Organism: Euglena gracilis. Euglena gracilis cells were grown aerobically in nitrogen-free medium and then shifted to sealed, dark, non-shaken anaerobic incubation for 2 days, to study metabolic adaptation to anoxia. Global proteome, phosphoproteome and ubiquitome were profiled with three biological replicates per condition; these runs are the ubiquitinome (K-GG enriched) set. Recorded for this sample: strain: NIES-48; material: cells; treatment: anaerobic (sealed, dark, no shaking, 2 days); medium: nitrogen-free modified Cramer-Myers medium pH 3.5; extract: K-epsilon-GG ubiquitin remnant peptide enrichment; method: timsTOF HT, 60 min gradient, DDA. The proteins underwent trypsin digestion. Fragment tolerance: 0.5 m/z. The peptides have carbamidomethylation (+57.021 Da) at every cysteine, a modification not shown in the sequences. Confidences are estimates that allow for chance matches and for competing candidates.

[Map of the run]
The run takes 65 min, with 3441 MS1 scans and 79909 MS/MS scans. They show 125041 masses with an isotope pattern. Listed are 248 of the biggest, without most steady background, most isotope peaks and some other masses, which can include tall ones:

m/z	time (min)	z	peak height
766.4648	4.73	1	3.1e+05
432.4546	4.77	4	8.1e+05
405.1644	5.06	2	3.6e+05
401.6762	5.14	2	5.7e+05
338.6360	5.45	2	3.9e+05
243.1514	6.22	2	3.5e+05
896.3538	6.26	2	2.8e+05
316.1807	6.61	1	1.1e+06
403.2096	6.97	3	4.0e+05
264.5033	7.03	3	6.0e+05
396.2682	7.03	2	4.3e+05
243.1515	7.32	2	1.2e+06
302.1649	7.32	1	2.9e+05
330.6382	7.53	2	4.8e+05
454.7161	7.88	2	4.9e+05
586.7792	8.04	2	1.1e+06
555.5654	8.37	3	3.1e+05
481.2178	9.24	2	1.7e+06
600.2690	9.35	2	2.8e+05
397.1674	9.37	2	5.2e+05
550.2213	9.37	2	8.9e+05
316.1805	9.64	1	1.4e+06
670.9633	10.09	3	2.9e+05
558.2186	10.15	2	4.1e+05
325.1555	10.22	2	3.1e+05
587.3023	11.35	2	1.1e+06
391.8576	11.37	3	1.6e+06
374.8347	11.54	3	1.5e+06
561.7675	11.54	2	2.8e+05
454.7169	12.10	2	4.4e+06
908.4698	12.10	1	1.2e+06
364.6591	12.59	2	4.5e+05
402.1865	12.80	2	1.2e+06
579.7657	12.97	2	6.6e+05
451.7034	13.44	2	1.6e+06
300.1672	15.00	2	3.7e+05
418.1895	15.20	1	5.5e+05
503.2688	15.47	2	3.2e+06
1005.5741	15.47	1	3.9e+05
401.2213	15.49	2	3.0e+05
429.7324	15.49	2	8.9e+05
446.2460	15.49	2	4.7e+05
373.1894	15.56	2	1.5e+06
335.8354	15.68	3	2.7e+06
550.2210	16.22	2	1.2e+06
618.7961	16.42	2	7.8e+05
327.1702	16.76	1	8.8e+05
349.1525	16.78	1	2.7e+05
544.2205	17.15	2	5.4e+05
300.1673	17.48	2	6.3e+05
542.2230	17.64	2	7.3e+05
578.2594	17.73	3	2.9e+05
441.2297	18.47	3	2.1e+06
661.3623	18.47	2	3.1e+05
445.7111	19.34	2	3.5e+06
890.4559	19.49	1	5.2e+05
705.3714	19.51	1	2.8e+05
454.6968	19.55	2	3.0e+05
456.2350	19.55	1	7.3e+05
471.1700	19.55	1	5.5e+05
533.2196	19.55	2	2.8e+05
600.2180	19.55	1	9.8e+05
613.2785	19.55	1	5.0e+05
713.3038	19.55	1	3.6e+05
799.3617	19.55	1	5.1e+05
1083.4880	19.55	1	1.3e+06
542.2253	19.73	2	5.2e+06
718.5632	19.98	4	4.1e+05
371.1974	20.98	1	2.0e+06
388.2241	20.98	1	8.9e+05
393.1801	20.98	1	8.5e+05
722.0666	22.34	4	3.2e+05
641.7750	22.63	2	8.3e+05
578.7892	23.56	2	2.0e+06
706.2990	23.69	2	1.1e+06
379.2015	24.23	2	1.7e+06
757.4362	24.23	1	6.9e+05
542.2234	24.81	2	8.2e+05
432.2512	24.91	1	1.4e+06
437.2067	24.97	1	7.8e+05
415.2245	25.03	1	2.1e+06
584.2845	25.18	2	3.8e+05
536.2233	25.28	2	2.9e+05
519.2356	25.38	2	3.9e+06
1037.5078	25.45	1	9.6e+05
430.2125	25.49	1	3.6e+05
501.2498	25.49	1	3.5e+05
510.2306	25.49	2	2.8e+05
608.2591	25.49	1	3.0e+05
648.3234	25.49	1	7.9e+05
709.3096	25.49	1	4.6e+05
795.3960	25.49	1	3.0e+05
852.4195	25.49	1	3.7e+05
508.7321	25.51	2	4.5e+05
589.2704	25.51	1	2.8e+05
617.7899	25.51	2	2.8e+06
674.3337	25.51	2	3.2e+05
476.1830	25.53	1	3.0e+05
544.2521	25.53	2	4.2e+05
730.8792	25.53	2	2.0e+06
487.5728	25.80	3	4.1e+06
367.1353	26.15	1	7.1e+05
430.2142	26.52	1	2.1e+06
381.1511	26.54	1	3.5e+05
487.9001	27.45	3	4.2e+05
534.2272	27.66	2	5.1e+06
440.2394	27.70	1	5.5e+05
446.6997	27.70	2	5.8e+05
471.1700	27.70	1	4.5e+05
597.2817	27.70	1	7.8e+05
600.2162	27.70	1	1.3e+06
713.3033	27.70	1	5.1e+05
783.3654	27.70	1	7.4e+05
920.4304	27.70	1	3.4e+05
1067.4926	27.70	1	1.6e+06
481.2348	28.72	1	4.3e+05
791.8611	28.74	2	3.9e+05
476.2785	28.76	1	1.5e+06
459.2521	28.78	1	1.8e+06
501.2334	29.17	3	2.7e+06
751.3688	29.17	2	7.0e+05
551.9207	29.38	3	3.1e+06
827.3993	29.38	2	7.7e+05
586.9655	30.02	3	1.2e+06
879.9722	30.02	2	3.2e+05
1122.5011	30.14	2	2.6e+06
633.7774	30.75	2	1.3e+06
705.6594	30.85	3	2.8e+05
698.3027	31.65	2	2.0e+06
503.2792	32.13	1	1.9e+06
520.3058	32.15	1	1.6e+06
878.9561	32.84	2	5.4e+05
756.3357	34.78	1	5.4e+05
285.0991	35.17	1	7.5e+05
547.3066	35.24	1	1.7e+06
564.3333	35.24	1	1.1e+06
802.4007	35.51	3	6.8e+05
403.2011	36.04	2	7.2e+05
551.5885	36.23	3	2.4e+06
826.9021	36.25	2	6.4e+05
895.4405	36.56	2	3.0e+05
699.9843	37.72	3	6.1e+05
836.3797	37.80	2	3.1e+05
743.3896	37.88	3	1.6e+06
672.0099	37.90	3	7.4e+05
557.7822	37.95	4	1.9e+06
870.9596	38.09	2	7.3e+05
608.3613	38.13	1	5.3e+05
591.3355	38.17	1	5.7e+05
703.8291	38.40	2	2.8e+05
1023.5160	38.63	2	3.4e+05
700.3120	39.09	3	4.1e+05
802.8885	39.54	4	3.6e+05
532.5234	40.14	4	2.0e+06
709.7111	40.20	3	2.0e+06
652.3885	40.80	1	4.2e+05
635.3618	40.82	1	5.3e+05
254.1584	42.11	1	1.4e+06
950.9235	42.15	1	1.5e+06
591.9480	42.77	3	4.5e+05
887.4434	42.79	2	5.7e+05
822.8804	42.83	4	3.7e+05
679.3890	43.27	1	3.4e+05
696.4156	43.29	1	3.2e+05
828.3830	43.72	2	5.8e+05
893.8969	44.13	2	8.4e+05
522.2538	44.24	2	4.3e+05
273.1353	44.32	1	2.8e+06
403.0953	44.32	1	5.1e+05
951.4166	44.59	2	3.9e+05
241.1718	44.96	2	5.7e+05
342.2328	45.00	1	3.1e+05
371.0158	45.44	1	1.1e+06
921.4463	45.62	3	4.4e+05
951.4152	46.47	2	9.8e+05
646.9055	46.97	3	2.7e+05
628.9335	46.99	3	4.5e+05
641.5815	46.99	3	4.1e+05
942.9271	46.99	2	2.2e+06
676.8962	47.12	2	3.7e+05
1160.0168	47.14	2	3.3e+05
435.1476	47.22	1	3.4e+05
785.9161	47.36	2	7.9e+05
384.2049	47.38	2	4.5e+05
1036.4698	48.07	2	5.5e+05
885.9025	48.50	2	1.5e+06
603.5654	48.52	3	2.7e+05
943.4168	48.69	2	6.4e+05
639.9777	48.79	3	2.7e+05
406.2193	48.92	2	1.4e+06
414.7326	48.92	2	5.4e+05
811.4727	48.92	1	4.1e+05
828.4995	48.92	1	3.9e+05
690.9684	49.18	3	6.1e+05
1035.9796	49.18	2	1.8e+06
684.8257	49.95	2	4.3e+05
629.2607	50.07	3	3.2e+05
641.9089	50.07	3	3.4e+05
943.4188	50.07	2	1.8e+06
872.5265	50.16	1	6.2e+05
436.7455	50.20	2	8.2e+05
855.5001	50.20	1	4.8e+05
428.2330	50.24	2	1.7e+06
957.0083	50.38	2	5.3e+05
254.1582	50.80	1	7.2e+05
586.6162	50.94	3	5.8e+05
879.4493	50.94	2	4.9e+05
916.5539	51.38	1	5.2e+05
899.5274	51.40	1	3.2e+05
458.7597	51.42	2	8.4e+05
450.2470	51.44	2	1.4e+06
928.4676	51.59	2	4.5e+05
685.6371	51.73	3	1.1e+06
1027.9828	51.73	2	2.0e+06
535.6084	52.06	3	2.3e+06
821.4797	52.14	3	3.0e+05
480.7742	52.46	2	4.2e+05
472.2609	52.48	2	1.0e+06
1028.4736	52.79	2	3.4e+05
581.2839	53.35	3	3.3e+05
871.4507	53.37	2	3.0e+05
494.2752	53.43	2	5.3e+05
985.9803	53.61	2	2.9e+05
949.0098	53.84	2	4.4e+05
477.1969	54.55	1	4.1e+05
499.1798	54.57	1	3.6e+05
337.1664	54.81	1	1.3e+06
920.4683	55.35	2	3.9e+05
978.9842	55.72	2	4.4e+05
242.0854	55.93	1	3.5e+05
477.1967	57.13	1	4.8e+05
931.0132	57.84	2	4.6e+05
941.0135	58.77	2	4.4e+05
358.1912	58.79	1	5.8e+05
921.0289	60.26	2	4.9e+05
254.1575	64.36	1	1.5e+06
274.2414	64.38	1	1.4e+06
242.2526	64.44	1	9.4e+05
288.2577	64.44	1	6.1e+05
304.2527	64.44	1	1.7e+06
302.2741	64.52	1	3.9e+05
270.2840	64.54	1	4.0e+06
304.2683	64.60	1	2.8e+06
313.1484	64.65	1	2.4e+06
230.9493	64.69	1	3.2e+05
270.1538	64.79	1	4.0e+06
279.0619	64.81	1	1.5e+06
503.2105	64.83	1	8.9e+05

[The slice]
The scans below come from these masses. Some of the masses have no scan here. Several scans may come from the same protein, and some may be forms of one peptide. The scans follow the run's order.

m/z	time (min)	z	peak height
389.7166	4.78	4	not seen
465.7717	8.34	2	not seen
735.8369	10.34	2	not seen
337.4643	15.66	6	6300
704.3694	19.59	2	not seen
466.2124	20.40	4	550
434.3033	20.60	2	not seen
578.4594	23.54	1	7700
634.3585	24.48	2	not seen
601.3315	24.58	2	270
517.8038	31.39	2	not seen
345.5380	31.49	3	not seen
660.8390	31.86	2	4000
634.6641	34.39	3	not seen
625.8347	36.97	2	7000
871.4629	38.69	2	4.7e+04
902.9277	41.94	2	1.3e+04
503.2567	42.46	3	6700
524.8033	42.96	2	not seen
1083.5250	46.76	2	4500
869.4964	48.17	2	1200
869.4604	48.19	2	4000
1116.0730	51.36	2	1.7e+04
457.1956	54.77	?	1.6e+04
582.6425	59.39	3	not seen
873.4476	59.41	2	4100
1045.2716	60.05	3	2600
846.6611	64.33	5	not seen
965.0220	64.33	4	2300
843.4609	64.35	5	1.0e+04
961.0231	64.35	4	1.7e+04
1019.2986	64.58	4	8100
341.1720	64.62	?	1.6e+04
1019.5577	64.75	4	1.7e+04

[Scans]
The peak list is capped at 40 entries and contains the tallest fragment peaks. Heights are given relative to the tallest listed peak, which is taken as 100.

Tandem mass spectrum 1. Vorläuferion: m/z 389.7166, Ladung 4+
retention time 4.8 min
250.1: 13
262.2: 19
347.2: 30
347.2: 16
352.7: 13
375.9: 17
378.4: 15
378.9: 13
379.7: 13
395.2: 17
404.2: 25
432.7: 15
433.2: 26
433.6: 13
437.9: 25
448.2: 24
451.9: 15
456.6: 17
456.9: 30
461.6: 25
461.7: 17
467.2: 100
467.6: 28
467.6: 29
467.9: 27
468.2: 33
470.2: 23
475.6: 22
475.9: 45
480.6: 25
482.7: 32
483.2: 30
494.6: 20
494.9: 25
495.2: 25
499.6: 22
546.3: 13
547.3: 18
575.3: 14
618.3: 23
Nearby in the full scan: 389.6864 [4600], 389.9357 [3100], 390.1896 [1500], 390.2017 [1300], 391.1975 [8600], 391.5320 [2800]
Fragment annotation: none made
Candidate: not identified

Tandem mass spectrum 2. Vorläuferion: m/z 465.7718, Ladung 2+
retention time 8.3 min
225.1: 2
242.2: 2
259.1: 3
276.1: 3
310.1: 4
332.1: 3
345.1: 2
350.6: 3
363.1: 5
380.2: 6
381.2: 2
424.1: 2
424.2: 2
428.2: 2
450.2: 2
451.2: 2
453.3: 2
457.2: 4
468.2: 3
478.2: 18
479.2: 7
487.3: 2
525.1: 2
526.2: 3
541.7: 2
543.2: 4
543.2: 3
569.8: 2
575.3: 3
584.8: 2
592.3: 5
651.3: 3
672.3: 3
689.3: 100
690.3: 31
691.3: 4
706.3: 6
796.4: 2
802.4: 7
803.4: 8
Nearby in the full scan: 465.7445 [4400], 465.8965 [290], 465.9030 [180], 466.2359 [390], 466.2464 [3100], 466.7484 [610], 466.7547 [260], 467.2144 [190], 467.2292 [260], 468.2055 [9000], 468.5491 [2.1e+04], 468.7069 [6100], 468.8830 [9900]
Fragment annotation:
- 310.1: y(2)+ +YK
- 381.2: y(3)+ +A
- 478.2: y(4)+ +P
- 592.3: y(5)+ +N
- 689.3: y(6)+ +P
- 802.4: y(7)+ +I
- 242.2: b(2)+ +KI
- 453.3: b(4)+ +PN
- 363.1: y(3)-H2O+
- 575.3: y(5)-NH3+
- 672.3: y(6)-NH3+
- 225.1: b(2)-NH3+
- 479.2: y(4)+ iso1
- 690.3: y(6)+ iso1
Candidate: KIPNPAYK (firm)

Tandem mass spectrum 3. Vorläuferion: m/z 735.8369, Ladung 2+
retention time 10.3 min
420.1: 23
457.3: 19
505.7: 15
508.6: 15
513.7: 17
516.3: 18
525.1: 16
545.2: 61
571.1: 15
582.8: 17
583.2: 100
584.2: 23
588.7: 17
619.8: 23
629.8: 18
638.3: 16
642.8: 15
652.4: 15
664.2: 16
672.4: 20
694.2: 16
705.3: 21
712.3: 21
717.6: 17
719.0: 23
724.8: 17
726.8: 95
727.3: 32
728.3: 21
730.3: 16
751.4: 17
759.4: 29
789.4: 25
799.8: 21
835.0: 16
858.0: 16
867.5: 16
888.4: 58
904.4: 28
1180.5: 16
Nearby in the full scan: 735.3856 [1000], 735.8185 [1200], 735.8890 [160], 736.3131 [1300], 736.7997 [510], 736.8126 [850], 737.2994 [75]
Fragment annotation:
- 420.1: y(4)+
- 583.2: y(5)+ +Y
- 712.3: y(6)+ +E
- 545.2: b(4)+
- 759.4: b(6)+ +TI
- 888.4: b(7)+ +E
- 1180.5: b(9)+ +YE
- 694.2: y(6)-H2O+
- 726.8: prec-H2O++
- 584.2: y(5)+ iso1
Candidate: SSQK(gg)TIEYEGTN (fair)

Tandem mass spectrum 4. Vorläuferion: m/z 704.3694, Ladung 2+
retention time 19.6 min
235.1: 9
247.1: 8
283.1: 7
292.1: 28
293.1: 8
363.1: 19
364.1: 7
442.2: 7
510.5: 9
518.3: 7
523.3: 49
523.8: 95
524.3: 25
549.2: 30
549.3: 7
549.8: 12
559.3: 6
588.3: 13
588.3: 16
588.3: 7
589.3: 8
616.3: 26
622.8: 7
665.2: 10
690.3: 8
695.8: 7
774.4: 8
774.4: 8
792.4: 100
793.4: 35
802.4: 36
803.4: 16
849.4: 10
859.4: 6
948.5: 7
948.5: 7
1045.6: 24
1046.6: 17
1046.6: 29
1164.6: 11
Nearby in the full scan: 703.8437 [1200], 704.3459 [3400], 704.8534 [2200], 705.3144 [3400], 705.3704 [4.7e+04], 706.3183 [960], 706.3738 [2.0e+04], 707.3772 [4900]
Fragment annotation:
- 792.4: y(8)+
- 948.5: y(10)+ +GV
- 1045.6: y(11)+ +P
- 523.8: y(11)++
- 559.3: y(12)++ +A
- 235.1: b(2)+ +SF
- 292.1: b(3)+ +G
- 363.1: b(4)+ +A
- 616.3: b(7)+ +PGV
- 1164.6: b(13)+
- 774.4: y(8)-H2O+
- 549.8: y(12)-H2O++
- 442.2: b(5)-H2O+
- 588.3: a(7)+
- 364.1: b(4)+ iso1
- 793.4: y(8)+ iso1
- 1046.6: y(11)+ iso1
Candidate: SFGAPGVPGSHAVPK (firm)

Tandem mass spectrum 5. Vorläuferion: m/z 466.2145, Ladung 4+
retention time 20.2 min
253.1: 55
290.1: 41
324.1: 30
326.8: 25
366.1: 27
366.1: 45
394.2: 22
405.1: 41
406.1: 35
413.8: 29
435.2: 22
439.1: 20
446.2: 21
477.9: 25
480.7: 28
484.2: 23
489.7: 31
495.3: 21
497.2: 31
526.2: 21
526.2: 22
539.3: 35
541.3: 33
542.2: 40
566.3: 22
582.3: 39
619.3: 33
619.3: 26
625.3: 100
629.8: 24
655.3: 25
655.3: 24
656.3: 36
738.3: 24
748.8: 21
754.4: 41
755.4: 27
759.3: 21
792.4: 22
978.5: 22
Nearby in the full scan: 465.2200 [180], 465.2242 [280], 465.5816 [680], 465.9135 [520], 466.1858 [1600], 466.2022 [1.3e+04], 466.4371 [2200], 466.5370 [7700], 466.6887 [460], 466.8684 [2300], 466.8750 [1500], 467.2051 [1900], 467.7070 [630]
Fragment annotation:
- 290.1: y(2)+ +DR
- 405.1: y(3)+ +D
- 542.2: y(4)+ +H
- 655.3: y(5)+ +I
- 754.4: y(6)+ +V
- 446.2: y(7)++ +H
- 978.5: y(8)+ +S
- 489.7: y(8)++
- 539.3: y(9)++ +V
- 619.3: y(10)++ +C
- 748.8: y(12)++ +CV
- 253.1: b(2)+ +DH
- 366.1: b(3)+ +I
- 526.2: b(4)+ +C
- 625.3: b(5)+ +V
- 480.7: y(8)-H2O++ or b(12)-H2O+++
Candidate: DHICVCVSHVIHDDR (firm)

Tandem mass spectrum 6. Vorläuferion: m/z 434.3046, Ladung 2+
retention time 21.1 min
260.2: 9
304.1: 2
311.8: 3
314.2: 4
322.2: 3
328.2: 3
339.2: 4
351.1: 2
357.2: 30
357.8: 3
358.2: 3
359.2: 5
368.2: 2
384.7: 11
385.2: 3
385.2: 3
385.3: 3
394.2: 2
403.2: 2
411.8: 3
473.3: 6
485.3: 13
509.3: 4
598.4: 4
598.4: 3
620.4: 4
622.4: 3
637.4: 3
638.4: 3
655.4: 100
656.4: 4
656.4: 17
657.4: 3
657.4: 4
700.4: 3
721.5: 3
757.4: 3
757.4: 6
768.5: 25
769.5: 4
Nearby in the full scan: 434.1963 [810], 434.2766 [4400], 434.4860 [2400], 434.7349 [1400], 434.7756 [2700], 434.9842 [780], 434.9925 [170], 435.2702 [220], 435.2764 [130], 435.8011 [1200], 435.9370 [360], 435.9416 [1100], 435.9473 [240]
Fragment annotation:
- 260.2: y(2)+ +LK
- 357.2: y(3)+ +P
- 485.3: y(4)+ +K
- 598.4: y(5)+ +L
- 655.4: y(6)+ +G
- 768.5: y(7)+ +L
- 384.7: y(7)++
- 721.5: b(7)+
- 339.2: y(3)-H2O+
- 637.4: y(6)-H2O+
- 638.4: y(6)-NH3+
- 656.4: y(6)+ iso1
- 769.5: y(7)+ iso1
Candidate: VLGLKPLK (firm)

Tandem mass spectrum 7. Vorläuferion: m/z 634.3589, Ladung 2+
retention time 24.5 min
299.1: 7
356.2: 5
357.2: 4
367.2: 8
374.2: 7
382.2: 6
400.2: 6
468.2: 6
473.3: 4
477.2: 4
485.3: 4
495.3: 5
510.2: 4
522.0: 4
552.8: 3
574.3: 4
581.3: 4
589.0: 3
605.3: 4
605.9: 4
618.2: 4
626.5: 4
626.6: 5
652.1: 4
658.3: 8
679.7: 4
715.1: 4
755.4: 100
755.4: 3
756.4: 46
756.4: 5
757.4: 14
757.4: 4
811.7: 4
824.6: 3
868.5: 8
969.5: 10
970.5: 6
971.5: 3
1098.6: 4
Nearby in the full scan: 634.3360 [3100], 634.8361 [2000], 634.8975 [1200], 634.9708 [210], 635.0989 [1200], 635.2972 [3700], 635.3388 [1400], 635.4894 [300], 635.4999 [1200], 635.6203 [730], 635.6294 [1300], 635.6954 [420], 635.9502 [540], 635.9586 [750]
Fragment annotation:
- 374.2: y(3)+ +AQR
- 473.3: y(4)+ +V
- 658.3: y(6)+ +NA
- 755.4: y(7)+ +P
- 868.5: y(8)+ +L
- 969.5: y(9)+ +T
- 605.9: y(11)++ +LQ
- 299.1: b(3)+ +GLQ
- 400.2: b(4)+ +T
- 356.2: y(3)-H2O+
- 382.2: b(4)-H2O+
- 495.3: b(5)-H2O+
- 970.5: y(9)+ iso1
Candidate: GLQTLPNAVAQR (firm)

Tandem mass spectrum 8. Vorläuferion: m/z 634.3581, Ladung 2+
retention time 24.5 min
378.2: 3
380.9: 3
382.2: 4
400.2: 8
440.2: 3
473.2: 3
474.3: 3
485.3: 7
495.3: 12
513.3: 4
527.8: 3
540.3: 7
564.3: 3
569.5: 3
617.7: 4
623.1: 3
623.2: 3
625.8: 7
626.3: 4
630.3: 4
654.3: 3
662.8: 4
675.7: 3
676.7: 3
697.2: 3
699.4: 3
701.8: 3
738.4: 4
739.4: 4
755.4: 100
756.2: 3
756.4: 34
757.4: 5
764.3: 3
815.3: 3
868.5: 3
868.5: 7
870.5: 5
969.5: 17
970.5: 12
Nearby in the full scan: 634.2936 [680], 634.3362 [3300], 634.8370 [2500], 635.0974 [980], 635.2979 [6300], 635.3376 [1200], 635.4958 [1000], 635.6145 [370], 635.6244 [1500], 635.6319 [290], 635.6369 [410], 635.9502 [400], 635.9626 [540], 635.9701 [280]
The same precursor as scan 7 and at about the same time. Shared peaks include scan 7's b(4)+, y(4)+, y(7)+, y(8)+ and y(9)+.
Fragment annotation:
- 473.2: y(4)+
- 755.4: y(7)+ +PNA
- 378.2: y(7)++
- 868.5: y(8)+ +L
- 969.5: y(9)+ +T
- 400.2: b(4)+
- 513.3: b(5)+ +L
- 738.4: y(7)-NH3+
- 382.2: b(4)-H2O+
- 495.3: b(5)-H2O+
- 756.2: y(7)+ iso1
- 970.5: y(9)+ iso1
Candidate: GLQTLPNAVAQR (good)

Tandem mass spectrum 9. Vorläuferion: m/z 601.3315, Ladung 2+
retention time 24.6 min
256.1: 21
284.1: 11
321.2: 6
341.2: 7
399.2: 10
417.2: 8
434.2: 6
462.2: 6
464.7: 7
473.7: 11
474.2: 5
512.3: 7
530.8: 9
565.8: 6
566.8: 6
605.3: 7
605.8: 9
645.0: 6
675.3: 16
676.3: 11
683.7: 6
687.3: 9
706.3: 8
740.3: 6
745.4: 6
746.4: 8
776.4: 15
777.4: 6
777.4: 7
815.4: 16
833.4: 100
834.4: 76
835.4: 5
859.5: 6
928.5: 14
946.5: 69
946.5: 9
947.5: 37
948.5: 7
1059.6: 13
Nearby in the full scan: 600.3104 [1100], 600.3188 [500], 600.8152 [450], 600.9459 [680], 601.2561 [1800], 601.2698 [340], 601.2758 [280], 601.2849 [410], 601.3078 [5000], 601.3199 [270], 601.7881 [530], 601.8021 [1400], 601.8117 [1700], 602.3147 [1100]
Fragment annotation:
- 284.1: y(2)+ +HK
- 399.2: y(3)+ +D
- 512.3: y(4)+ +I
- 675.3: y(5)+ +Y
- 776.4: y(6)+ +T
- 833.4: y(7)+ +G
- 417.2: y(7)++
- 946.5: y(8)+ +L
- 473.7: y(8)++
- 1059.6: y(9)+ +I
- 530.8: y(9)++
- 565.8: y(10)++ +A
- 256.1: b(3)+ +AAI
- 815.4: y(7)-H2O+
- 928.5: y(8)-H2O+
- 464.7: y(8)-H2O++
- 341.2: a(4)+
- 777.4: y(6)+ iso1
Candidate: AAILGTYIDHK (firm)

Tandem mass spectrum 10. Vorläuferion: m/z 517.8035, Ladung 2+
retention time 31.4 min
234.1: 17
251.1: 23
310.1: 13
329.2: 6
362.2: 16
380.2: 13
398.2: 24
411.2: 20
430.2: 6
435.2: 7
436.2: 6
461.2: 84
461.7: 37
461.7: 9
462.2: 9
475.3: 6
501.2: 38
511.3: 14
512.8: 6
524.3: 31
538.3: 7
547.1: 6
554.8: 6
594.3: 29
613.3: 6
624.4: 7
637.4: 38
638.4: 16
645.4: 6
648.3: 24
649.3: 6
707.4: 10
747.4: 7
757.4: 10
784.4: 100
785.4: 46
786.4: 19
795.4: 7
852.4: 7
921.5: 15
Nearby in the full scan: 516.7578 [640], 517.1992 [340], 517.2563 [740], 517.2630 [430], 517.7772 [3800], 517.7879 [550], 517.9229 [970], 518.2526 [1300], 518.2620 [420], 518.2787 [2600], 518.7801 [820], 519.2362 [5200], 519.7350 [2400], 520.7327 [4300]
Fragment annotation:
- 310.1: y(2)+ +YK
- 411.2: y(3)+ +T
- 524.3: y(4)+ +L
- 637.4: y(5)+ +I
- 784.4: y(6)+ +F
- 921.5: y(7)+ +H
- 461.2: y(7)++
- 251.1: b(2)+ +IH
- 398.2: b(3)+ +F
- 511.3: b(4)+ +I
- 624.4: b(5)+ +L
- 234.1: b(2)-NH3+
- 380.2: b(3)-H2O+
- 707.4: b(6)-H2O+
- 638.4: y(5)+ iso1
- 785.4: y(6)+ iso1
Candidate: IHFILTYK (firm)

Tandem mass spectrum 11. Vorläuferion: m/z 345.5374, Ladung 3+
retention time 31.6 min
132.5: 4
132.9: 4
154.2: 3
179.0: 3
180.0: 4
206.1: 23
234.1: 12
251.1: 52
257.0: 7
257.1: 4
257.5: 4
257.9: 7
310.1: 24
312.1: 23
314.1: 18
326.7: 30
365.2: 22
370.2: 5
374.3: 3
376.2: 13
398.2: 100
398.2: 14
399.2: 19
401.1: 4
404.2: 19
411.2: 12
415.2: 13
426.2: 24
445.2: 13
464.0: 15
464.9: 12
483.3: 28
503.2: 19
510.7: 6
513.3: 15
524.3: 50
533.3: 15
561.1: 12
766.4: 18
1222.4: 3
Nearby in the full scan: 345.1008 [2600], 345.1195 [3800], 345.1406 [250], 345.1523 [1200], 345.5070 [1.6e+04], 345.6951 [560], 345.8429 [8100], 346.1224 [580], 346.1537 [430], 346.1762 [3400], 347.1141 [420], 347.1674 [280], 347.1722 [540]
Same neutral mass as scan 10, at another charge and at about the same time. Shared peaks include that scan's b(2)+, b(3)+, y(2)+, y(3)+ and y(4)+.
Fragment annotation:
- 310.1: y(2)+ +YK
- 411.2: y(3)+ +T
- 206.1: y(3)++
- 524.3: y(4)+ +L
- 251.1: b(2)+ +IH
- 398.2: b(3)+ +F
- 445.2: b(7)++
- 766.4: y(6)-H2O+
- 234.1: b(2)-NH3+
- 370.2: a(3)+
- 483.3: a(4)+
Candidate: IHFILTYK (firm)

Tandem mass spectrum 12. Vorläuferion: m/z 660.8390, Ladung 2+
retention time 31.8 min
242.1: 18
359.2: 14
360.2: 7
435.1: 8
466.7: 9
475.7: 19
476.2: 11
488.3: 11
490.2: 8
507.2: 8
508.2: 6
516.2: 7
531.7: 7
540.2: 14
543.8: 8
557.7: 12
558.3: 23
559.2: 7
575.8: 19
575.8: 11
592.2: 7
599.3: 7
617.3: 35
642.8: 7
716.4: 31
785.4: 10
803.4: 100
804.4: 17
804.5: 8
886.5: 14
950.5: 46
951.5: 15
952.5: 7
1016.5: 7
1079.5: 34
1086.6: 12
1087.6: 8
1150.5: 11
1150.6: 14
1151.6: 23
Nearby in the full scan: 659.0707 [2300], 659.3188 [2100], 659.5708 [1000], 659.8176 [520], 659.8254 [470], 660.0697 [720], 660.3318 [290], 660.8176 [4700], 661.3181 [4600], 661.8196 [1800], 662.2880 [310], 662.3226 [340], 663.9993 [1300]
Fragment annotation:
- 359.2: y(3)+ +IVK
- 488.3: y(4)+ +E
- 617.3: y(5)+ +E
- 716.4: y(6)+ +V
- 803.4: y(7)+ +S
- 950.5: y(8)+ +M(ox)
- 475.7: y(8)++
- 1079.5: y(9)+ +E
- 540.2: y(9)++
- 1150.6: y(10)+ +A
- 575.8: y(10)++
- 242.1: b(3)+ +GIA
- 599.3: y(5)-H2O+
- 785.4: y(7)-H2O+
- 466.7: y(8)-H2O++
- 490.2: a(5)+
- 804.4: y(7)+ iso1
- 951.5: y(8)+ iso1
Candidate: GIAEM(ox)SVEEIVK (firm)

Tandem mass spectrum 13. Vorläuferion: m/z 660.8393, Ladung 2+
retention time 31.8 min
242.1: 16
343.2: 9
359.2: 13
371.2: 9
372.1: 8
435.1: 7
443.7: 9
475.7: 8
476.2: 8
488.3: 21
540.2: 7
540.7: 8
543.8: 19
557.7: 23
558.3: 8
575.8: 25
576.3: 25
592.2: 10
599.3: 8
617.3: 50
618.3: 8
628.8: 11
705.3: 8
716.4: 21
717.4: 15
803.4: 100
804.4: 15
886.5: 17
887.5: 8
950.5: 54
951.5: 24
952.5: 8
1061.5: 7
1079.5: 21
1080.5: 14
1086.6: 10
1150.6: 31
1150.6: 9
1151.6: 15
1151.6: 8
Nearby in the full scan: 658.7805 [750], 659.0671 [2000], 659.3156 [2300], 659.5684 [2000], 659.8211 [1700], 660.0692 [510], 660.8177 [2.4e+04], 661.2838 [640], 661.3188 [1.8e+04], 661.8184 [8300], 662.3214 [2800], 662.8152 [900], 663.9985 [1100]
The same precursor as scan 12 and at about the same time. The peaks in common include scan 12's y(5)+, y(6)+, y(7)+, y(8)+, y(8)++, y(9)+, y(9)++ and y(10)+.
Fragment annotation:
- 359.2: y(3)+ +IVK
- 488.3: y(4)+ +E
- 617.3: y(5)+ +E
- 716.4: y(6)+ +V
- 803.4: y(7)+ +S
- 950.5: y(8)+ +M(ox)
- 476.2: y(8)++
- 1079.5: y(9)+ +E
- 540.7: y(9)++
- 1150.6: y(10)+ +A
- 576.3: y(10)++
- 242.1: b(3)+ +GIA
- 371.2: b(4)+ +E
- 599.3: y(5)-H2O+
- 1061.5: y(9)-H2O+
- 343.2: a(4)+
- 618.3: y(5)+ iso1
- 804.4: y(7)+ iso1
- 951.5: y(8)+ iso1
- 1080.5: y(9)+ iso1
Candidate: GIAEM(ox)SVEEIVK (firm)

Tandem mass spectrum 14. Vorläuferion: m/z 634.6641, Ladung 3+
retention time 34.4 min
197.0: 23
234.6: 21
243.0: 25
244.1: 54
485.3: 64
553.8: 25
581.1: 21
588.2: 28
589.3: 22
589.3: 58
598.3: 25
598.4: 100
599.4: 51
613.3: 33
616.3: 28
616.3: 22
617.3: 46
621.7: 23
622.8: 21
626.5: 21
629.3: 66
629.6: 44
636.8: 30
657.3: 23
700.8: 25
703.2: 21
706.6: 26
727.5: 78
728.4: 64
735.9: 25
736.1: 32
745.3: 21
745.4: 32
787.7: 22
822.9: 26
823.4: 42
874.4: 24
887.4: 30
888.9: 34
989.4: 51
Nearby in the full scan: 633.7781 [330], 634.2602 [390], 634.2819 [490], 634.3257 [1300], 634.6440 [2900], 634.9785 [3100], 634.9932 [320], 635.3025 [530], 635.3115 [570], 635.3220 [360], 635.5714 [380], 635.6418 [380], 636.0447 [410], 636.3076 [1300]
Fragment annotation:
- 244.1: y(2)+ +PK
- 485.3: y(4)+ +LK
- 598.4: y(5)+ +I
- 727.5: y(6)+ +E
- 823.4: y(14)++
- 887.4: y(15)++ +E
- 616.3: b(6)+
- 745.4: b(7)+ +E
- 874.4: b(8)+ +E
- 989.4: b(9)+ +D
- 588.2: b(10)++ +W
- 553.8: b(14)+++
- 599.4: y(5)+ iso1
Candidate: KESGTLEEDWEILKPK (firm)

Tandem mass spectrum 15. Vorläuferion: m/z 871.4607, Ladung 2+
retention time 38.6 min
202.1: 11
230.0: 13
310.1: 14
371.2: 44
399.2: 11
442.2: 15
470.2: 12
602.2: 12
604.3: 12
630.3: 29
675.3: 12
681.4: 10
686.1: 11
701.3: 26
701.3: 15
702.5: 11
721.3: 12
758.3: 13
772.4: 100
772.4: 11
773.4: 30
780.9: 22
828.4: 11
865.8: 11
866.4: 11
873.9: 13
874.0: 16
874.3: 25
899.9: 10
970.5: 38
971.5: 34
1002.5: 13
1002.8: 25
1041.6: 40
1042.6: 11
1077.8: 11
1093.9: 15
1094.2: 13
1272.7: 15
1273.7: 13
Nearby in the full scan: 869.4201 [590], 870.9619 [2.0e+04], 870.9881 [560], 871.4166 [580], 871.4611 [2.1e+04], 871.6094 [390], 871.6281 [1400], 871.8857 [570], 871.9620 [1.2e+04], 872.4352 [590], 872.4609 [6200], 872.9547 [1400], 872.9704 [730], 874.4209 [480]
Fragment annotation:
- 604.3: y(6)+
- 675.3: y(7)+ +A
- 772.4: y(8)+ +P
- 1041.6: y(11)+ +GLV
- 1272.7: y(13)+ +CA
- 371.2: b(4)+
- 470.2: b(5)+ +V
- 630.3: b(6)+ +C
- 701.3: b(7)+ +A
- 758.3: b(8)+ +G
- 970.5: b(10)+ +LV
- 442.2: a(5)+
- 602.2: a(6)+
- 1042.6: y(11)+ iso1
- 1273.7: y(13)+ iso1
Candidate: VAAEVCAGLVPAASDLAK (good)

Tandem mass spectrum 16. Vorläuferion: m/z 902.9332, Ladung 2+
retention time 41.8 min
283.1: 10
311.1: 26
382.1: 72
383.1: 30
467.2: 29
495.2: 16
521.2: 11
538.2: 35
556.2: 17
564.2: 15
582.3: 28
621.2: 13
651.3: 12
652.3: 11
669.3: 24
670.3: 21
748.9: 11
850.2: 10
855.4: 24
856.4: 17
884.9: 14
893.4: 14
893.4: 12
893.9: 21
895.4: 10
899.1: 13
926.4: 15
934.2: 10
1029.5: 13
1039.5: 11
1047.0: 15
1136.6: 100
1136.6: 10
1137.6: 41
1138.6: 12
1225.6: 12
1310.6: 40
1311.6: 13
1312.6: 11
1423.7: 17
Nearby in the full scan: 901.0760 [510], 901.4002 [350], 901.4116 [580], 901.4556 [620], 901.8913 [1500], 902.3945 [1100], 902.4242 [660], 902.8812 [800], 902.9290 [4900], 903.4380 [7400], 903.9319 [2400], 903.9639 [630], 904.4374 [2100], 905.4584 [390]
Fragment annotation:
- 855.4: y(8)+
- 926.4: y(9)+ +A
- 1039.5: y(10)+ +I
- 1136.6: y(11)+ +P
- 1310.6: y(13)+ +SS
- 1423.7: y(14)+ +I
- 311.1: b(2)+ +FY
- 382.1: b(3)+ +A
- 495.2: b(4)+ +I
- 582.3: b(5)+ +S
- 669.3: b(6)+ +S
- 564.2: b(5)-H2O+
- 651.3: b(6)-H2O+
- 283.1: a(2)+
- 467.2: a(4)+
- 893.9: prec-H2O++
- 856.4: y(8)+ iso1
- 1311.6: y(13)+ iso1
Candidate: FYAISSPIASSFSNEGK (firm)

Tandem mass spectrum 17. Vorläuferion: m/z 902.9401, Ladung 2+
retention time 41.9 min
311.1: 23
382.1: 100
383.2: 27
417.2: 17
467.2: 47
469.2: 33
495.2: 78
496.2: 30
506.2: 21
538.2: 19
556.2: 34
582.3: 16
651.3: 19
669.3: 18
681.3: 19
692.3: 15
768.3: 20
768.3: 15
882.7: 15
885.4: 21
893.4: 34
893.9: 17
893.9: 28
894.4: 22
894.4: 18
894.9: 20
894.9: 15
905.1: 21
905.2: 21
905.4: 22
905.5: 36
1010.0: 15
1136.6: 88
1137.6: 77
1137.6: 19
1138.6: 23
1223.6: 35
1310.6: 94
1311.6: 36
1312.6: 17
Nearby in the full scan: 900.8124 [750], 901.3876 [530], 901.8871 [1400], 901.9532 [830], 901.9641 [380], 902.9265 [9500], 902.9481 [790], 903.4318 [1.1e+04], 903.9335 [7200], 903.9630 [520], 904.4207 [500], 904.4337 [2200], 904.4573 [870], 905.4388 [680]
The same precursor as scan 16 and at about the same time. Recurring here: that scan's b(2)+, b(3)+, b(4)+, b(5)+, b(6)+, y(11)+ and y(13)+.
Fragment annotation:
- 681.3: y(6)+
- 768.3: y(7)+ +S
- 1136.6: y(11)+
- 1223.6: y(12)+ +S
- 1310.6: y(13)+ +S
- 311.1: b(2)+ +FY
- 382.1: b(3)+ +A
- 495.2: b(4)+ +I
- 582.3: b(5)+ +S
- 669.3: b(6)+ +S
- 651.3: b(6)-H2O+
- 467.2: a(4)+
- 893.9: prec-H2O++
- 383.2: b(3)+ iso1
- 496.2: b(4)+ iso1
- 1137.6: y(11)+ iso1
- 1311.6: y(13)+ iso1
Candidate: FYAISSPIASSFSNEGK (good)

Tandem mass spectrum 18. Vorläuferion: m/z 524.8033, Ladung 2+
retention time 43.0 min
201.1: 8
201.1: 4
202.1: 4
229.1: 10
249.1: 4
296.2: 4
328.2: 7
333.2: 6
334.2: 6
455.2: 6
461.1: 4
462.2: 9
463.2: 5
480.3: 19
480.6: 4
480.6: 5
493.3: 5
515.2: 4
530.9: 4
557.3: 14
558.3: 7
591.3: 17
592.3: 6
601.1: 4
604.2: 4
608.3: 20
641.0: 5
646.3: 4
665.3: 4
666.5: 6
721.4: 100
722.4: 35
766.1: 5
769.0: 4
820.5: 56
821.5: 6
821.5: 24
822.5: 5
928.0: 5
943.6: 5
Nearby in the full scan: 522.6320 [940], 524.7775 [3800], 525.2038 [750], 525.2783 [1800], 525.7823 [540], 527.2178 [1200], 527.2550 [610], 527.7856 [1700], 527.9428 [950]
Fragment annotation:
- 333.2: y(3)+ +SVK
- 480.3: y(4)+ +F
- 608.3: y(5)+ +Q
- 721.4: y(6)+ +L
- 820.5: y(7)+ +V
- 229.1: b(2)+ +DL
- 328.2: b(3)+ +V
- 462.2: y(4)-H2O+
- 591.3: y(5)-NH3+
- 201.1: a(2)+
- 592.3: y(5)-NH3+ iso1
- 722.4: y(6)+ iso1
- 821.5: y(7)+ iso1
Candidate: DLVLQFSVK (firm)

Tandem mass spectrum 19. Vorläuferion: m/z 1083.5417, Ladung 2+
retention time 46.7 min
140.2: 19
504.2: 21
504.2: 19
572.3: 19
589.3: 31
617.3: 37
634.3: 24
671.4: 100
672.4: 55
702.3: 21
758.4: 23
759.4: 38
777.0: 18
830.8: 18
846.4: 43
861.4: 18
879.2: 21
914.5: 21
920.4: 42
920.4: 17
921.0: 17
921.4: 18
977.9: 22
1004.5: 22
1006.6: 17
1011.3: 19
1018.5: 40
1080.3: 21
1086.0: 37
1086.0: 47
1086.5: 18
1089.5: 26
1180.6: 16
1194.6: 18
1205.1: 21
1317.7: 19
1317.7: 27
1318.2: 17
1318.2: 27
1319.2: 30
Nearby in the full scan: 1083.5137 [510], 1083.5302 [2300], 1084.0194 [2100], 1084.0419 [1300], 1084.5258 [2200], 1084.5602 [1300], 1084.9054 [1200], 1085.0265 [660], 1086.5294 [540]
Fragment annotation:
- 634.3: y(5)+
- 846.4: y(7)+ +PD
- 1018.5: y(9)+ +GD
- 1089.5: y(10)+ +A
- 920.4: y(17)++
- 977.9: y(18)++ +D
- 572.3: b(5)+
- 671.4: b(6)+ +V
- 758.4: b(7)+ +S
- 914.5: b(9)+ +GV
- 617.3: y(5)-NH3+
- 672.4: b(6)+ iso1
Candidate: VIDPFVSGVYAGDPDQLAM(ox)R (good)

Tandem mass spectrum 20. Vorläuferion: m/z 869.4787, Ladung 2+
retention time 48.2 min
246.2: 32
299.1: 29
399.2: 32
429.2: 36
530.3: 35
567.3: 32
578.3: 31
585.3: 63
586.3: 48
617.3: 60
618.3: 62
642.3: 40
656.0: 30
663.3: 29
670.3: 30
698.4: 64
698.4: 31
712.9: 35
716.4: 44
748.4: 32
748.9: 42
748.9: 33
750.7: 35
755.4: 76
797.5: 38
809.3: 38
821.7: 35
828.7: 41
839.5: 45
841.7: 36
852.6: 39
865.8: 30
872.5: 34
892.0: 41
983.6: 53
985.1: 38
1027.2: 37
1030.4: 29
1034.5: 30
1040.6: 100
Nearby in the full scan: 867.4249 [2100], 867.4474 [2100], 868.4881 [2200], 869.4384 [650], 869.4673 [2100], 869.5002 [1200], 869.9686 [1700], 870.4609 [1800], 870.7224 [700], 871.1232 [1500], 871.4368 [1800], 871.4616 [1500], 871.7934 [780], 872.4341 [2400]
Fragment annotation:
- 530.3: y(5)+
- 617.3: y(6)+ +S
- 716.4: y(7)+ +V
- 983.6: y(10)+ +PGL
- 1040.6: y(11)+ +G
- 663.3: y(14)++ +GDL
- 748.4: y(16)++ +GL
- 585.3: b(6)+
- 698.4: b(7)+ +L
- 755.4: b(8)+ +G
- 567.3: b(6)-H2O+
Candidate: LEGLGDLGPGLVSGAINR (firm)

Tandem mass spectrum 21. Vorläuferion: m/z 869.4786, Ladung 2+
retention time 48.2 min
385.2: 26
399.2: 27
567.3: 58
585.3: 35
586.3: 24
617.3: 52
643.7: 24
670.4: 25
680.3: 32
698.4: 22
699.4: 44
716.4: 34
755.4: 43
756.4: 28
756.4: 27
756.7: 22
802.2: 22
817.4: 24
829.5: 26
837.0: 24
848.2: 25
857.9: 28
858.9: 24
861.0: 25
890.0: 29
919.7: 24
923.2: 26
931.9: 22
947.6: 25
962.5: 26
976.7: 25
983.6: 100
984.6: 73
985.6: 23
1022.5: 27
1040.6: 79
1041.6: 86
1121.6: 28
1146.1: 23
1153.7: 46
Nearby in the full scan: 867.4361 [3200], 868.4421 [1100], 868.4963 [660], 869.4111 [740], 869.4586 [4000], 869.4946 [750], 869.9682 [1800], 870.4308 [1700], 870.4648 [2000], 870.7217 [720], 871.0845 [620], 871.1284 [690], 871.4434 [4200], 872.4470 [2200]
The same precursor as scan 20 and at about the same time. The peaks in common include scan 20's b(6)+, b(7)+, b(8)+, y(6)+, y(7)+, y(10)+ and y(11)+.
Fragment annotation:
- 617.3: y(6)+
- 716.4: y(7)+ +V
- 829.5: y(8)+ +L
- 983.6: y(10)+ +PG
- 1040.6: y(11)+ +G
- 1153.7: y(12)+ +L
- 585.3: b(6)+
- 698.4: b(7)+ +L
- 755.4: b(8)+ +G
- 1022.5: b(11)+ +PGL
- 1121.6: b(12)+ +V
- 699.4: y(7)-NH3+
- 567.3: b(6)-H2O+
- 680.3: b(7)-H2O+
- 670.4: a(7)+
- 385.2: a(4)+ or y(3)-NH3+
- 756.4: b(8)+ iso1
- 984.6: y(10)+ iso1
Candidate: LEGLGDLGPGLVSGAINR (good)

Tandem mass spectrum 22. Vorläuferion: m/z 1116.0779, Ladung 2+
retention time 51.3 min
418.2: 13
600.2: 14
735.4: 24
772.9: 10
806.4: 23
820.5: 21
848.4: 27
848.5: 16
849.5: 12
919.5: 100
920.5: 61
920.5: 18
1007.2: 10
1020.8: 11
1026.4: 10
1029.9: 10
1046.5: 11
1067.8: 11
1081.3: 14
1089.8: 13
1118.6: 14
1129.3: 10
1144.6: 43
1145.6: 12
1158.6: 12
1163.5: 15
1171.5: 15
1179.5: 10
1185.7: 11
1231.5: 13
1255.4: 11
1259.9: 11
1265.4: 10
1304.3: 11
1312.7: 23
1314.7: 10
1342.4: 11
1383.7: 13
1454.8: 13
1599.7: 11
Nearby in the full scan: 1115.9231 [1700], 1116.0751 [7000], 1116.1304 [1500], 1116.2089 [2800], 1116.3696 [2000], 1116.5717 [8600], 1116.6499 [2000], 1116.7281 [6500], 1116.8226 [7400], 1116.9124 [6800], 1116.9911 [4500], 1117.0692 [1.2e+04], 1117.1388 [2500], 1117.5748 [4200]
Fragment annotation:
- 1144.6: y(10)+
- 1312.7: y(12)+ +PA
- 1383.7: y(13)+ +A
- 418.2: b(5)+
- 735.4: b(8)+ +LGF
- 848.4: b(9)+ +I
- 919.5: b(10)+ +A
- 820.5: a(9)+
- 920.5: b(10)+ iso1
- 1145.6: y(10)+ iso1
Candidate: AAFGALGFIAPAPPAPYEESVR (tentative)

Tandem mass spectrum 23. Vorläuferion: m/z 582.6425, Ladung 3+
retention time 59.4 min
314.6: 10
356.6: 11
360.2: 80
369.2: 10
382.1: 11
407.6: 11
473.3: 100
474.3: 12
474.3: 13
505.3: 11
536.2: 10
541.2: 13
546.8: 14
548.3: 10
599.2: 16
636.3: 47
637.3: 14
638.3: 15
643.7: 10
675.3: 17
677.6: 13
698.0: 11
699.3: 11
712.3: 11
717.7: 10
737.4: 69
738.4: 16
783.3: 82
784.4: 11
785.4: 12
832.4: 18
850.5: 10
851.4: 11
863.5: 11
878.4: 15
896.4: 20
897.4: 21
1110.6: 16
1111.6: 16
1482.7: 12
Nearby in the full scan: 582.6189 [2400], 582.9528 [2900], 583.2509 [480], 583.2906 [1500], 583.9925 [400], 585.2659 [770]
Fragment annotation:
- 360.2: y(4)+
- 473.3: y(5)+ +I
- 636.3: y(6)+ +Y
- 737.4: y(7)+ +T
- 369.2: y(7)++
- 850.5: y(8)+ +L
- 541.2: b(5)+
- 783.3: b(7)+ +EL
- 896.4: b(8)+ +L
- 505.3: b(9)++ +L
- 1110.6: b(10)+ +T
- 832.4: y(8)-H2O+
- 878.4: b(8)-H2O+
- 546.8: b(10)-H2O++
- 474.3: y(5)+ iso1
- 738.4: y(7)+ iso1
- 784.4: b(7)+ iso1
Candidate: APEGWELLLTYIGGAR (good)

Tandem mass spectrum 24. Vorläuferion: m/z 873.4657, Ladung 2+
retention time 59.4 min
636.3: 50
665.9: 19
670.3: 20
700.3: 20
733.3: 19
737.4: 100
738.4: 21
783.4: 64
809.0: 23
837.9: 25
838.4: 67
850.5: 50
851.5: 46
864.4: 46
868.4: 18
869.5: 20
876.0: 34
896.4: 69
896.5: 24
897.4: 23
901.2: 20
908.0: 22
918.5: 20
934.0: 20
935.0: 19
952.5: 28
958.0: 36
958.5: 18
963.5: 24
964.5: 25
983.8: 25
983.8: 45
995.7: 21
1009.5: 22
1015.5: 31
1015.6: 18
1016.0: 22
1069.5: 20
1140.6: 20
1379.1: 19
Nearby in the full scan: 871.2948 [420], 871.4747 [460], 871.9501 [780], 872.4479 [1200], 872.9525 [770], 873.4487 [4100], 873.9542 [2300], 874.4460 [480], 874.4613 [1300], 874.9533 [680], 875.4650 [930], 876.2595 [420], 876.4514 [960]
The same neutral mass as scan 23, at another charge and at about the same time. The peaks in common include scan 23's b(7)+, b(8)+, y(6)+, y(7)+ and y(8)+.
Fragment annotation:
- 636.3: y(6)+
- 737.4: y(7)+ +T
- 850.5: y(8)+ +L
- 963.5: y(9)+ +L
- 838.4: y(15)++
- 670.3: b(6)+
- 783.4: b(7)+ +L
- 896.4: b(8)+ +L
- 1009.5: b(9)+ +L
- 868.4: a(8)+
- 864.4: prec-H2O++
- 738.4: y(7)+ iso1
Candidate: APEGWELLLTYIGGAR (good)

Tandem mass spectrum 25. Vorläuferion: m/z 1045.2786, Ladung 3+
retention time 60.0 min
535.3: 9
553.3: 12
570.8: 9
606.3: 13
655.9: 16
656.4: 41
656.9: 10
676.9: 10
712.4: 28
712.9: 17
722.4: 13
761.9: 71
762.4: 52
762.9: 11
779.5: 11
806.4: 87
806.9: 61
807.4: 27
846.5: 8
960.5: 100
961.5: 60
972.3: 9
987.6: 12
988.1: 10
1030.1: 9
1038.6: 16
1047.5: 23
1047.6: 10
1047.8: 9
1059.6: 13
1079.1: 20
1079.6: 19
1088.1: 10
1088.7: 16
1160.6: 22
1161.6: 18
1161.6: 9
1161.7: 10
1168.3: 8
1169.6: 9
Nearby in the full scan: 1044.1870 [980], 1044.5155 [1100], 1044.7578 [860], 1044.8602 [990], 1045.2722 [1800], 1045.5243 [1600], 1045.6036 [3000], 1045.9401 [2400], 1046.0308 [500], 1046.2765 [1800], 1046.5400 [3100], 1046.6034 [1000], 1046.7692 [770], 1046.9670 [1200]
Fragment annotation:
- 960.5: y(8)+
- 1059.6: y(9)+ +V
- 1160.6: y(10)+ +T
- 722.4: y(13)++ +GLI
- 806.4: y(15)++ +PA
- 1047.6: b(10)+
- 676.9: b(13)++ +SM(ox)A
- 712.4: b(14)++ +A
- 761.9: b(15)++ +V
- 987.6: b(20)++
- 1088.1: b(22)++ +TV
- 535.3: b(5)-NH3+
- 846.5: y(7)-NH3+ or b(17)++
- 961.5: y(8)+ iso1
- 1161.6: y(10)+ iso1
Candidate: VIPNKLLGVLSM(ox)AAVPAGLITVPFIENVNK (good)

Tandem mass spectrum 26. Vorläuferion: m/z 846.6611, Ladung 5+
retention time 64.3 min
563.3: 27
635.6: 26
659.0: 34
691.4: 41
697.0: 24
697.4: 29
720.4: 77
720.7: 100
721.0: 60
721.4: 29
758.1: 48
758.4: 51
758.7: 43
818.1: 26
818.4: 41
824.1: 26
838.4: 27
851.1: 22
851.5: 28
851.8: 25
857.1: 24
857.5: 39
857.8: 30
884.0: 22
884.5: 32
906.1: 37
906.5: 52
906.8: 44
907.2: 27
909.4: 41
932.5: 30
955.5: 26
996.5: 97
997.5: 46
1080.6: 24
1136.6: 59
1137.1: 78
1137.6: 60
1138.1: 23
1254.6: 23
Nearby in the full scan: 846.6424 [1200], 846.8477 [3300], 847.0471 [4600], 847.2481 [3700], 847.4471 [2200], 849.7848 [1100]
Fragment annotation:
- 563.3: y(4)+
- 691.4: y(5)+ +Q
- 838.4: y(6)+ +M(ox)
- 909.4: y(7)+ +A
- 996.5: y(8)+ +S
- 884.0: b(14)++
- 1080.6: b(18)++
- 720.7: b(18)+++
- 1137.1: b(19)++ +I
- 758.4: b(19)+++
- 857.5: b(22)+++ +PTV
- 906.5: b(23)+++ +F
- 955.5: b(24)+++ +F
- 997.5: y(8)+ iso1
Candidate: DTRYPIFTFRWLAVHALAIPTVFFLGSISAM(ox)QFIQR (good)

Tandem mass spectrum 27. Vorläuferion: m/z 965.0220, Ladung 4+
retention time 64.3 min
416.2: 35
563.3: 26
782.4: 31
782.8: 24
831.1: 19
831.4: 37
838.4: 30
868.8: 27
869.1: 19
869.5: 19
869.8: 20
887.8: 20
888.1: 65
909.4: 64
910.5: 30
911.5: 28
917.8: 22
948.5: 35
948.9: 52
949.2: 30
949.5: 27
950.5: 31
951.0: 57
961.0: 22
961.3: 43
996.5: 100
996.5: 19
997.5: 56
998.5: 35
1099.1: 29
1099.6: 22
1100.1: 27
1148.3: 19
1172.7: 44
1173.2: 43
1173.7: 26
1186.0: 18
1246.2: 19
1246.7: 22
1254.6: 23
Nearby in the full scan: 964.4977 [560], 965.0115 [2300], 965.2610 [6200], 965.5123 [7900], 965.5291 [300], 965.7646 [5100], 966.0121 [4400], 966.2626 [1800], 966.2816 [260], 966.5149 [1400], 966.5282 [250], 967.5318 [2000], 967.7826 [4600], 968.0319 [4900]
Compared with scan 26, the neutral mass is about 372.21 Da lighter. The peaks in common include scan 26's y(4)+, y(6)+, y(7)+ and y(8)+. Moved by the same mass, divided by the ion's charge: scan 26's b(19)++ to 951.0 (b(16)++ here), b(23)+++ to 782.4 (b(20)+++ here).
Fragment annotation:
- 416.2: y(3)+ +IQR
- 563.3: y(4)+ +F
- 838.4: y(6)+ +M(ox)Q
- 909.4: y(7)+ +A
- 996.5: y(8)+ +S
- 951.0: b(16)++
- 1099.6: b(19)++ +PTV
- 1172.7: b(20)++ +F
- 782.4: b(20)+++
- 1246.2: b(21)++ +F
- 868.8: b(22)+++ +L
- 888.1: b(23)+++ +G
- 1148.3: b(30)+++
- 1186.0: b(31)+++ +I
- 831.1: y(14)++ or b(21)+++
- 910.5: y(7)+ iso1
Candidate: YPIFTFRWLAVHALAIPTVFFLGSISAM(ox)QFIQR (good)

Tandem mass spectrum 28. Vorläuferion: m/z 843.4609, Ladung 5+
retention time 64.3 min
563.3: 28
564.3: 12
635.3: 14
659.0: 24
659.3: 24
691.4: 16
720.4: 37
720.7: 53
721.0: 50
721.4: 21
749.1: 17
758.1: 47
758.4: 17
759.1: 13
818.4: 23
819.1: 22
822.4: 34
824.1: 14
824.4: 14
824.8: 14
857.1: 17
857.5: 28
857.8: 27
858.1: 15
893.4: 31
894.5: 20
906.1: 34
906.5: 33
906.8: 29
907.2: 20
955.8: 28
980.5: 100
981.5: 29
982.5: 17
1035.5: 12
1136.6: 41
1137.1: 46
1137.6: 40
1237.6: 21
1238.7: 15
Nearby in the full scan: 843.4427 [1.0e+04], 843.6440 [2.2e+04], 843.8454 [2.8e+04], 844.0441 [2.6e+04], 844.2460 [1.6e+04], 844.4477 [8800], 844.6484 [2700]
Compared with scan 26, this peptide measures about 16.00 Da lighter. Shared peaks include scan 26's b(18)+++, b(19)++, b(19)+++, b(22)+++, b(23)+++, y(4)+ and y(5)+. Shifted by that mass: that scan's y(6)+ to 822.4, y(8)+ to 980.5.
Fragment annotation:
- 563.3: y(4)+
- 691.4: y(5)+ +Q
- 822.4: y(6)+ +M
- 980.5: y(8)+ +SA
- 1237.6: y(11)+ +GSI
- 720.7: b(18)+++
- 1137.1: b(19)++ +I
- 758.1: b(19)+++
- 824.4: b(21)+++ +PT
- 857.5: b(22)+++ +V
- 906.1: b(23)+++ +F
- 893.4: y(7)+ or b(7)+
- 564.3: y(4)+ iso1
- 981.5: y(8)+ iso1
- 1238.7: y(11)+ iso1
Candidate: DTRYPIFTFRWLAVHALAIPTVFFLGSISAMQFIQR (good)

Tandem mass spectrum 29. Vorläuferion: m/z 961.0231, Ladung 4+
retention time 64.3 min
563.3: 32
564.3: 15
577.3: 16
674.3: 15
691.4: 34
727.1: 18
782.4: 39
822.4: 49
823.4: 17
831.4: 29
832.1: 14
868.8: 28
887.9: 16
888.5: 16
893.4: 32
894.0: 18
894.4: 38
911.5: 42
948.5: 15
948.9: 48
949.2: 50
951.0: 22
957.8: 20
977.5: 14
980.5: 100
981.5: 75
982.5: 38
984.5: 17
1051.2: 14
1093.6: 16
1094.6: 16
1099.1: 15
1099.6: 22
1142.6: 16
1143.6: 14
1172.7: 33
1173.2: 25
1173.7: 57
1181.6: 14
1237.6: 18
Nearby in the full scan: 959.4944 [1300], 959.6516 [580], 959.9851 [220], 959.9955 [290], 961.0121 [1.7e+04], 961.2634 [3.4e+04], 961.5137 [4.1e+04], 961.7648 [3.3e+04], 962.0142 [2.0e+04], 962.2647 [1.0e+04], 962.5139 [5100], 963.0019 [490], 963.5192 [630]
Against scan 27, this peptide measures about 16.00 Da lighter. Shared peaks include scan 27's b(16)++, b(19)++, b(20)++, b(20)+++, b(23)+++ and y(4)+. Shifted by that mass, divided by the ion's charge: scan 27's b(30)+++ to 1142.6, y(6)+ to 822.4, y(7)+ to 893.4, y(8)+ to 980.5.
Fragment annotation:
- 563.3: y(4)+
- 691.4: y(5)+ +Q
- 822.4: y(6)+ +M
- 893.4: y(7)+ +A
- 980.5: y(8)+ +S
- 1093.6: y(9)+ +I
- 1237.6: y(11)+ +GS
- 894.4: b(15)++
- 951.0: b(16)++ +I
- 1099.6: b(19)++ +PTV
- 1172.7: b(20)++ +F
- 782.4: b(20)+++
- 831.4: b(21)+++ +F
- 887.9: b(23)+++ +LG
- 1142.6: b(30)+++
- 674.3: y(5)-NH3+
- 564.3: y(4)+ iso1
- 823.4: y(6)+ iso1
- 981.5: y(8)+ iso1
Candidate: YPIFTFRWLAVHALAIPTVFFLGSISAMQFIQR (good)

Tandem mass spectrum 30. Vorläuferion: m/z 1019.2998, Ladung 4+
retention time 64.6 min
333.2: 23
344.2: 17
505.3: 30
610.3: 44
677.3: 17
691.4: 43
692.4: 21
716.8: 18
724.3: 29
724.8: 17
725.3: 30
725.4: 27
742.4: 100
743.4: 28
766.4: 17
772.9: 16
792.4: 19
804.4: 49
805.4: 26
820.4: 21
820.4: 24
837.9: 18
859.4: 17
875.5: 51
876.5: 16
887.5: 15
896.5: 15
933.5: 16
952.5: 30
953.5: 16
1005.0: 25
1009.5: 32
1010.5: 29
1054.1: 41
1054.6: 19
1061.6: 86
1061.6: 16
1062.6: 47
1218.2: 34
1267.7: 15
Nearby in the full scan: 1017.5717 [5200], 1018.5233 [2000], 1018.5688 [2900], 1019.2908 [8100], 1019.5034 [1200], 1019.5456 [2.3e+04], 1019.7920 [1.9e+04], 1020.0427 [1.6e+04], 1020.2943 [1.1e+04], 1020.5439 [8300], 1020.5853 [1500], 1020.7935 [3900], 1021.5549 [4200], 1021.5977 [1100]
Fragment annotation:
- 333.2: y(3)+ +SVK
- 505.3: y(5)+ +AT
- 691.4: y(6)+ +W
- 804.4: y(7)+ +L
- 875.5: y(8)+ +A
- 1061.6: y(9)+ +W
- 742.4: b(8)+
- 952.5: b(10)+ +PL
- 1009.5: b(11)+ +G
- 724.8: b(15)++
- 837.9: b(17)++ +IL
- 1005.0: b(19)++ +FW
- 1054.1: b(20)++ +V
- 724.3: b(8)-H2O+
- 692.4: y(6)+ iso1
- 743.4: b(8)+ iso1
- 805.4: y(7)+ iso1
- 876.5: y(8)+ iso1
- 953.5: b(10)+ iso1
Candidate: LNGEGTGLPLGINDPILFWVMLTVFTTIWALWATSVK (good)

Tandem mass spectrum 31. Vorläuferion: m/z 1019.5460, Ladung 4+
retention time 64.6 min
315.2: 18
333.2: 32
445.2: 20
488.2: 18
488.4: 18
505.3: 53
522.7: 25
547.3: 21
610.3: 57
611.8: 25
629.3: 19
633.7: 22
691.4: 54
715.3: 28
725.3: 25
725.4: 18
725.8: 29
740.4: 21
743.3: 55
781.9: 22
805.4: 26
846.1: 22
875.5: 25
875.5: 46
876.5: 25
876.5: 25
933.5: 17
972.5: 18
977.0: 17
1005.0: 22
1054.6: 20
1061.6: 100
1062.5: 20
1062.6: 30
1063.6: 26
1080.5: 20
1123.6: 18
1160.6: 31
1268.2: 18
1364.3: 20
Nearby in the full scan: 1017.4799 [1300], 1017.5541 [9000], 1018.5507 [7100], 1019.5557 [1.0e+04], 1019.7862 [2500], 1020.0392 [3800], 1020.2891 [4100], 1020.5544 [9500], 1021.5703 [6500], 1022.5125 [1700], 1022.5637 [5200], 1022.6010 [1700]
Fragment annotation:
- 333.2: y(3)+ +SVK
- 505.3: y(5)+ +AT
- 691.4: y(6)+ +W
- 875.5: y(8)+ +AL
- 1061.6: y(9)+ +W
- 743.3: b(8)+
- 1123.6: b(12)+
- 781.9: b(16)++
- 1005.0: b(19)++ +LFW
- 1054.6: b(20)++ +V
- 315.2: y(3)-H2O+
- 488.2: y(5)-NH3+
- 725.3: b(8)-H2O+
- 715.3: a(8)+
- 876.5: y(8)+ iso1
- 1062.5: y(9)+ iso1
Candidate: LN(deam)GEGTGLPLGINDPILFWVMLTVFTTIWALWATSVK (tentative)

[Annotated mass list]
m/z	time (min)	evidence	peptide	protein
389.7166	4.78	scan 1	unassigned	-
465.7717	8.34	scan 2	KIPNPAYK	Calreticulin (Q9ZNY3)
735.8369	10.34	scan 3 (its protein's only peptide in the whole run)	SSQK(gg)TIEYEGTN (uncertain)	Paraflagellar rod protein PR5 (O81157), if the peptide is right (rests on one peptide)
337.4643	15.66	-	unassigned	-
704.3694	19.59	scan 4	SFGAPGVPGSHAVPK	60S large subunit ribosomal protein eL18 (A0A7L5NT31)
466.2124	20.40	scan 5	DHICVCVSHVIHDDR	60S large subunit ribosomal protein eL18 (A0A7L5NT31)
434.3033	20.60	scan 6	VLGLKPLK	60S large subunit ribosomal protein eL18 (A0A7L5NT31)
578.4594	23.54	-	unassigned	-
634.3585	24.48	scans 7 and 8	GLQTLPNAVAQR	Protoporphyrinogen oxidase (F5BT24)
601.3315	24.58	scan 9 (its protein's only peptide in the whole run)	AAILGTYIDHK	Small ribosomal subunit protein uS17 (A0A7L5NZS3) (rests on one peptide)
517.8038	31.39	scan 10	IHFILTYK	Calreticulin (Q9ZNY3)
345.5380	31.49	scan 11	IHFILTYK	Calreticulin (Q9ZNY3)
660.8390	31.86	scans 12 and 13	GIAEM(ox)SVEEIVK	Protoporphyrinogen oxidase (F5BT24)
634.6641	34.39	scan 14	KESGTLEEDWEILKPK	Calreticulin (Q9ZNY3)
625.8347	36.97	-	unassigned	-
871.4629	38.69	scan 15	VAAEVCAGLVPAASDLAK	Protoporphyrinogen oxidase (F5BT24)
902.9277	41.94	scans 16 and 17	FYAISSPIASSFSNEGK	Calreticulin (Q9ZNY3)
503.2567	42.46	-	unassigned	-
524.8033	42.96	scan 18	DLVLQFSVK	Calreticulin (Q9ZNY3)
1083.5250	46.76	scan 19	VIDPFVSGVYAGDPDQLAM(ox)R	Protoporphyrinogen oxidase (F5BT24)
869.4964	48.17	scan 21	LEGLGDLGPGLVSGAINR	Protoporphyrinogen oxidase (F5BT24)
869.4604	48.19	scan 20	LEGLGDLGPGLVSGAINR	Protoporphyrinogen oxidase (F5BT24)
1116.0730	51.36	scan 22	AAFGALGFIAPAPPAPYEESVR (uncertain)	Protoporphyrinogen oxidase (F5BT24), if the peptide is right
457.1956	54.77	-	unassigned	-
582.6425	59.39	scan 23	APEGWELLLTYIGGAR	Protoporphyrinogen oxidase (F5BT24)
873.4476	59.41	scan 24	APEGWELLLTYIGGAR	Protoporphyrinogen oxidase (F5BT24)
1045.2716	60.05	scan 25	VIPNKLLGVLSM(ox)AAVPAGLITVPFIENVNK	petD
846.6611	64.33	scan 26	DTRYPIFTFRWLAVHALAIPTVFFLGSISAM(ox)QFIQR	psbF
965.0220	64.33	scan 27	YPIFTFRWLAVHALAIPTVFFLGSISAM(ox)QFIQR	psbF
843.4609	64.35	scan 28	DTRYPIFTFRWLAVHALAIPTVFFLGSISAMQFIQR	psbF
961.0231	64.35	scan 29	YPIFTFRWLAVHALAIPTVFFLGSISAMQFIQR	psbF
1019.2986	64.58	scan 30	LNGEGTGLPLGINDPILFWVMLTVFTTIWALWATSVK	psbW
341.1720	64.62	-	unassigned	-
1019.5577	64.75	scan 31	LN(deam)GEGTGLPLGINDPILFWVMLTVFTTIWALWATSVK (only a guess)	psbW, if the peptide is right

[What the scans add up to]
- Scans 2, 10, 11, 14, 16, 17 and 18: 5 peptides of Calreticulin (Q9ZNY3, Euglena gracilis). These scans cover residues 71-96, 140-147, 187-202 and 276-283 of its 401 residues.
- Scans 4, 5 and 6: 3 peptides of 60S large subunit ribosomal protein eL18 (A0A7L5NT31, Euglena gracilis). These scans cover residues 76-98 and 150-164 of its 193 residues.
- Scans 7, 8, 12, 13, 15, 19, 20, 21, 23 and 24: 6 peptides of Protoporphyrinogen oxidase (F5BT24, Euglena gracilis). These scans cover residues 86-105, 114-131, 162-173, 221-238, 297-312 and 315-326 of its 367 residues. Scan 22 may belong here too.
- Scans 26, 27, 28 and 29: 2 peptides of Cytochrome b559 subunit beta (psbF, P05334, Euglena gracilis). These scans cover residues 6-41 of its 41 residues.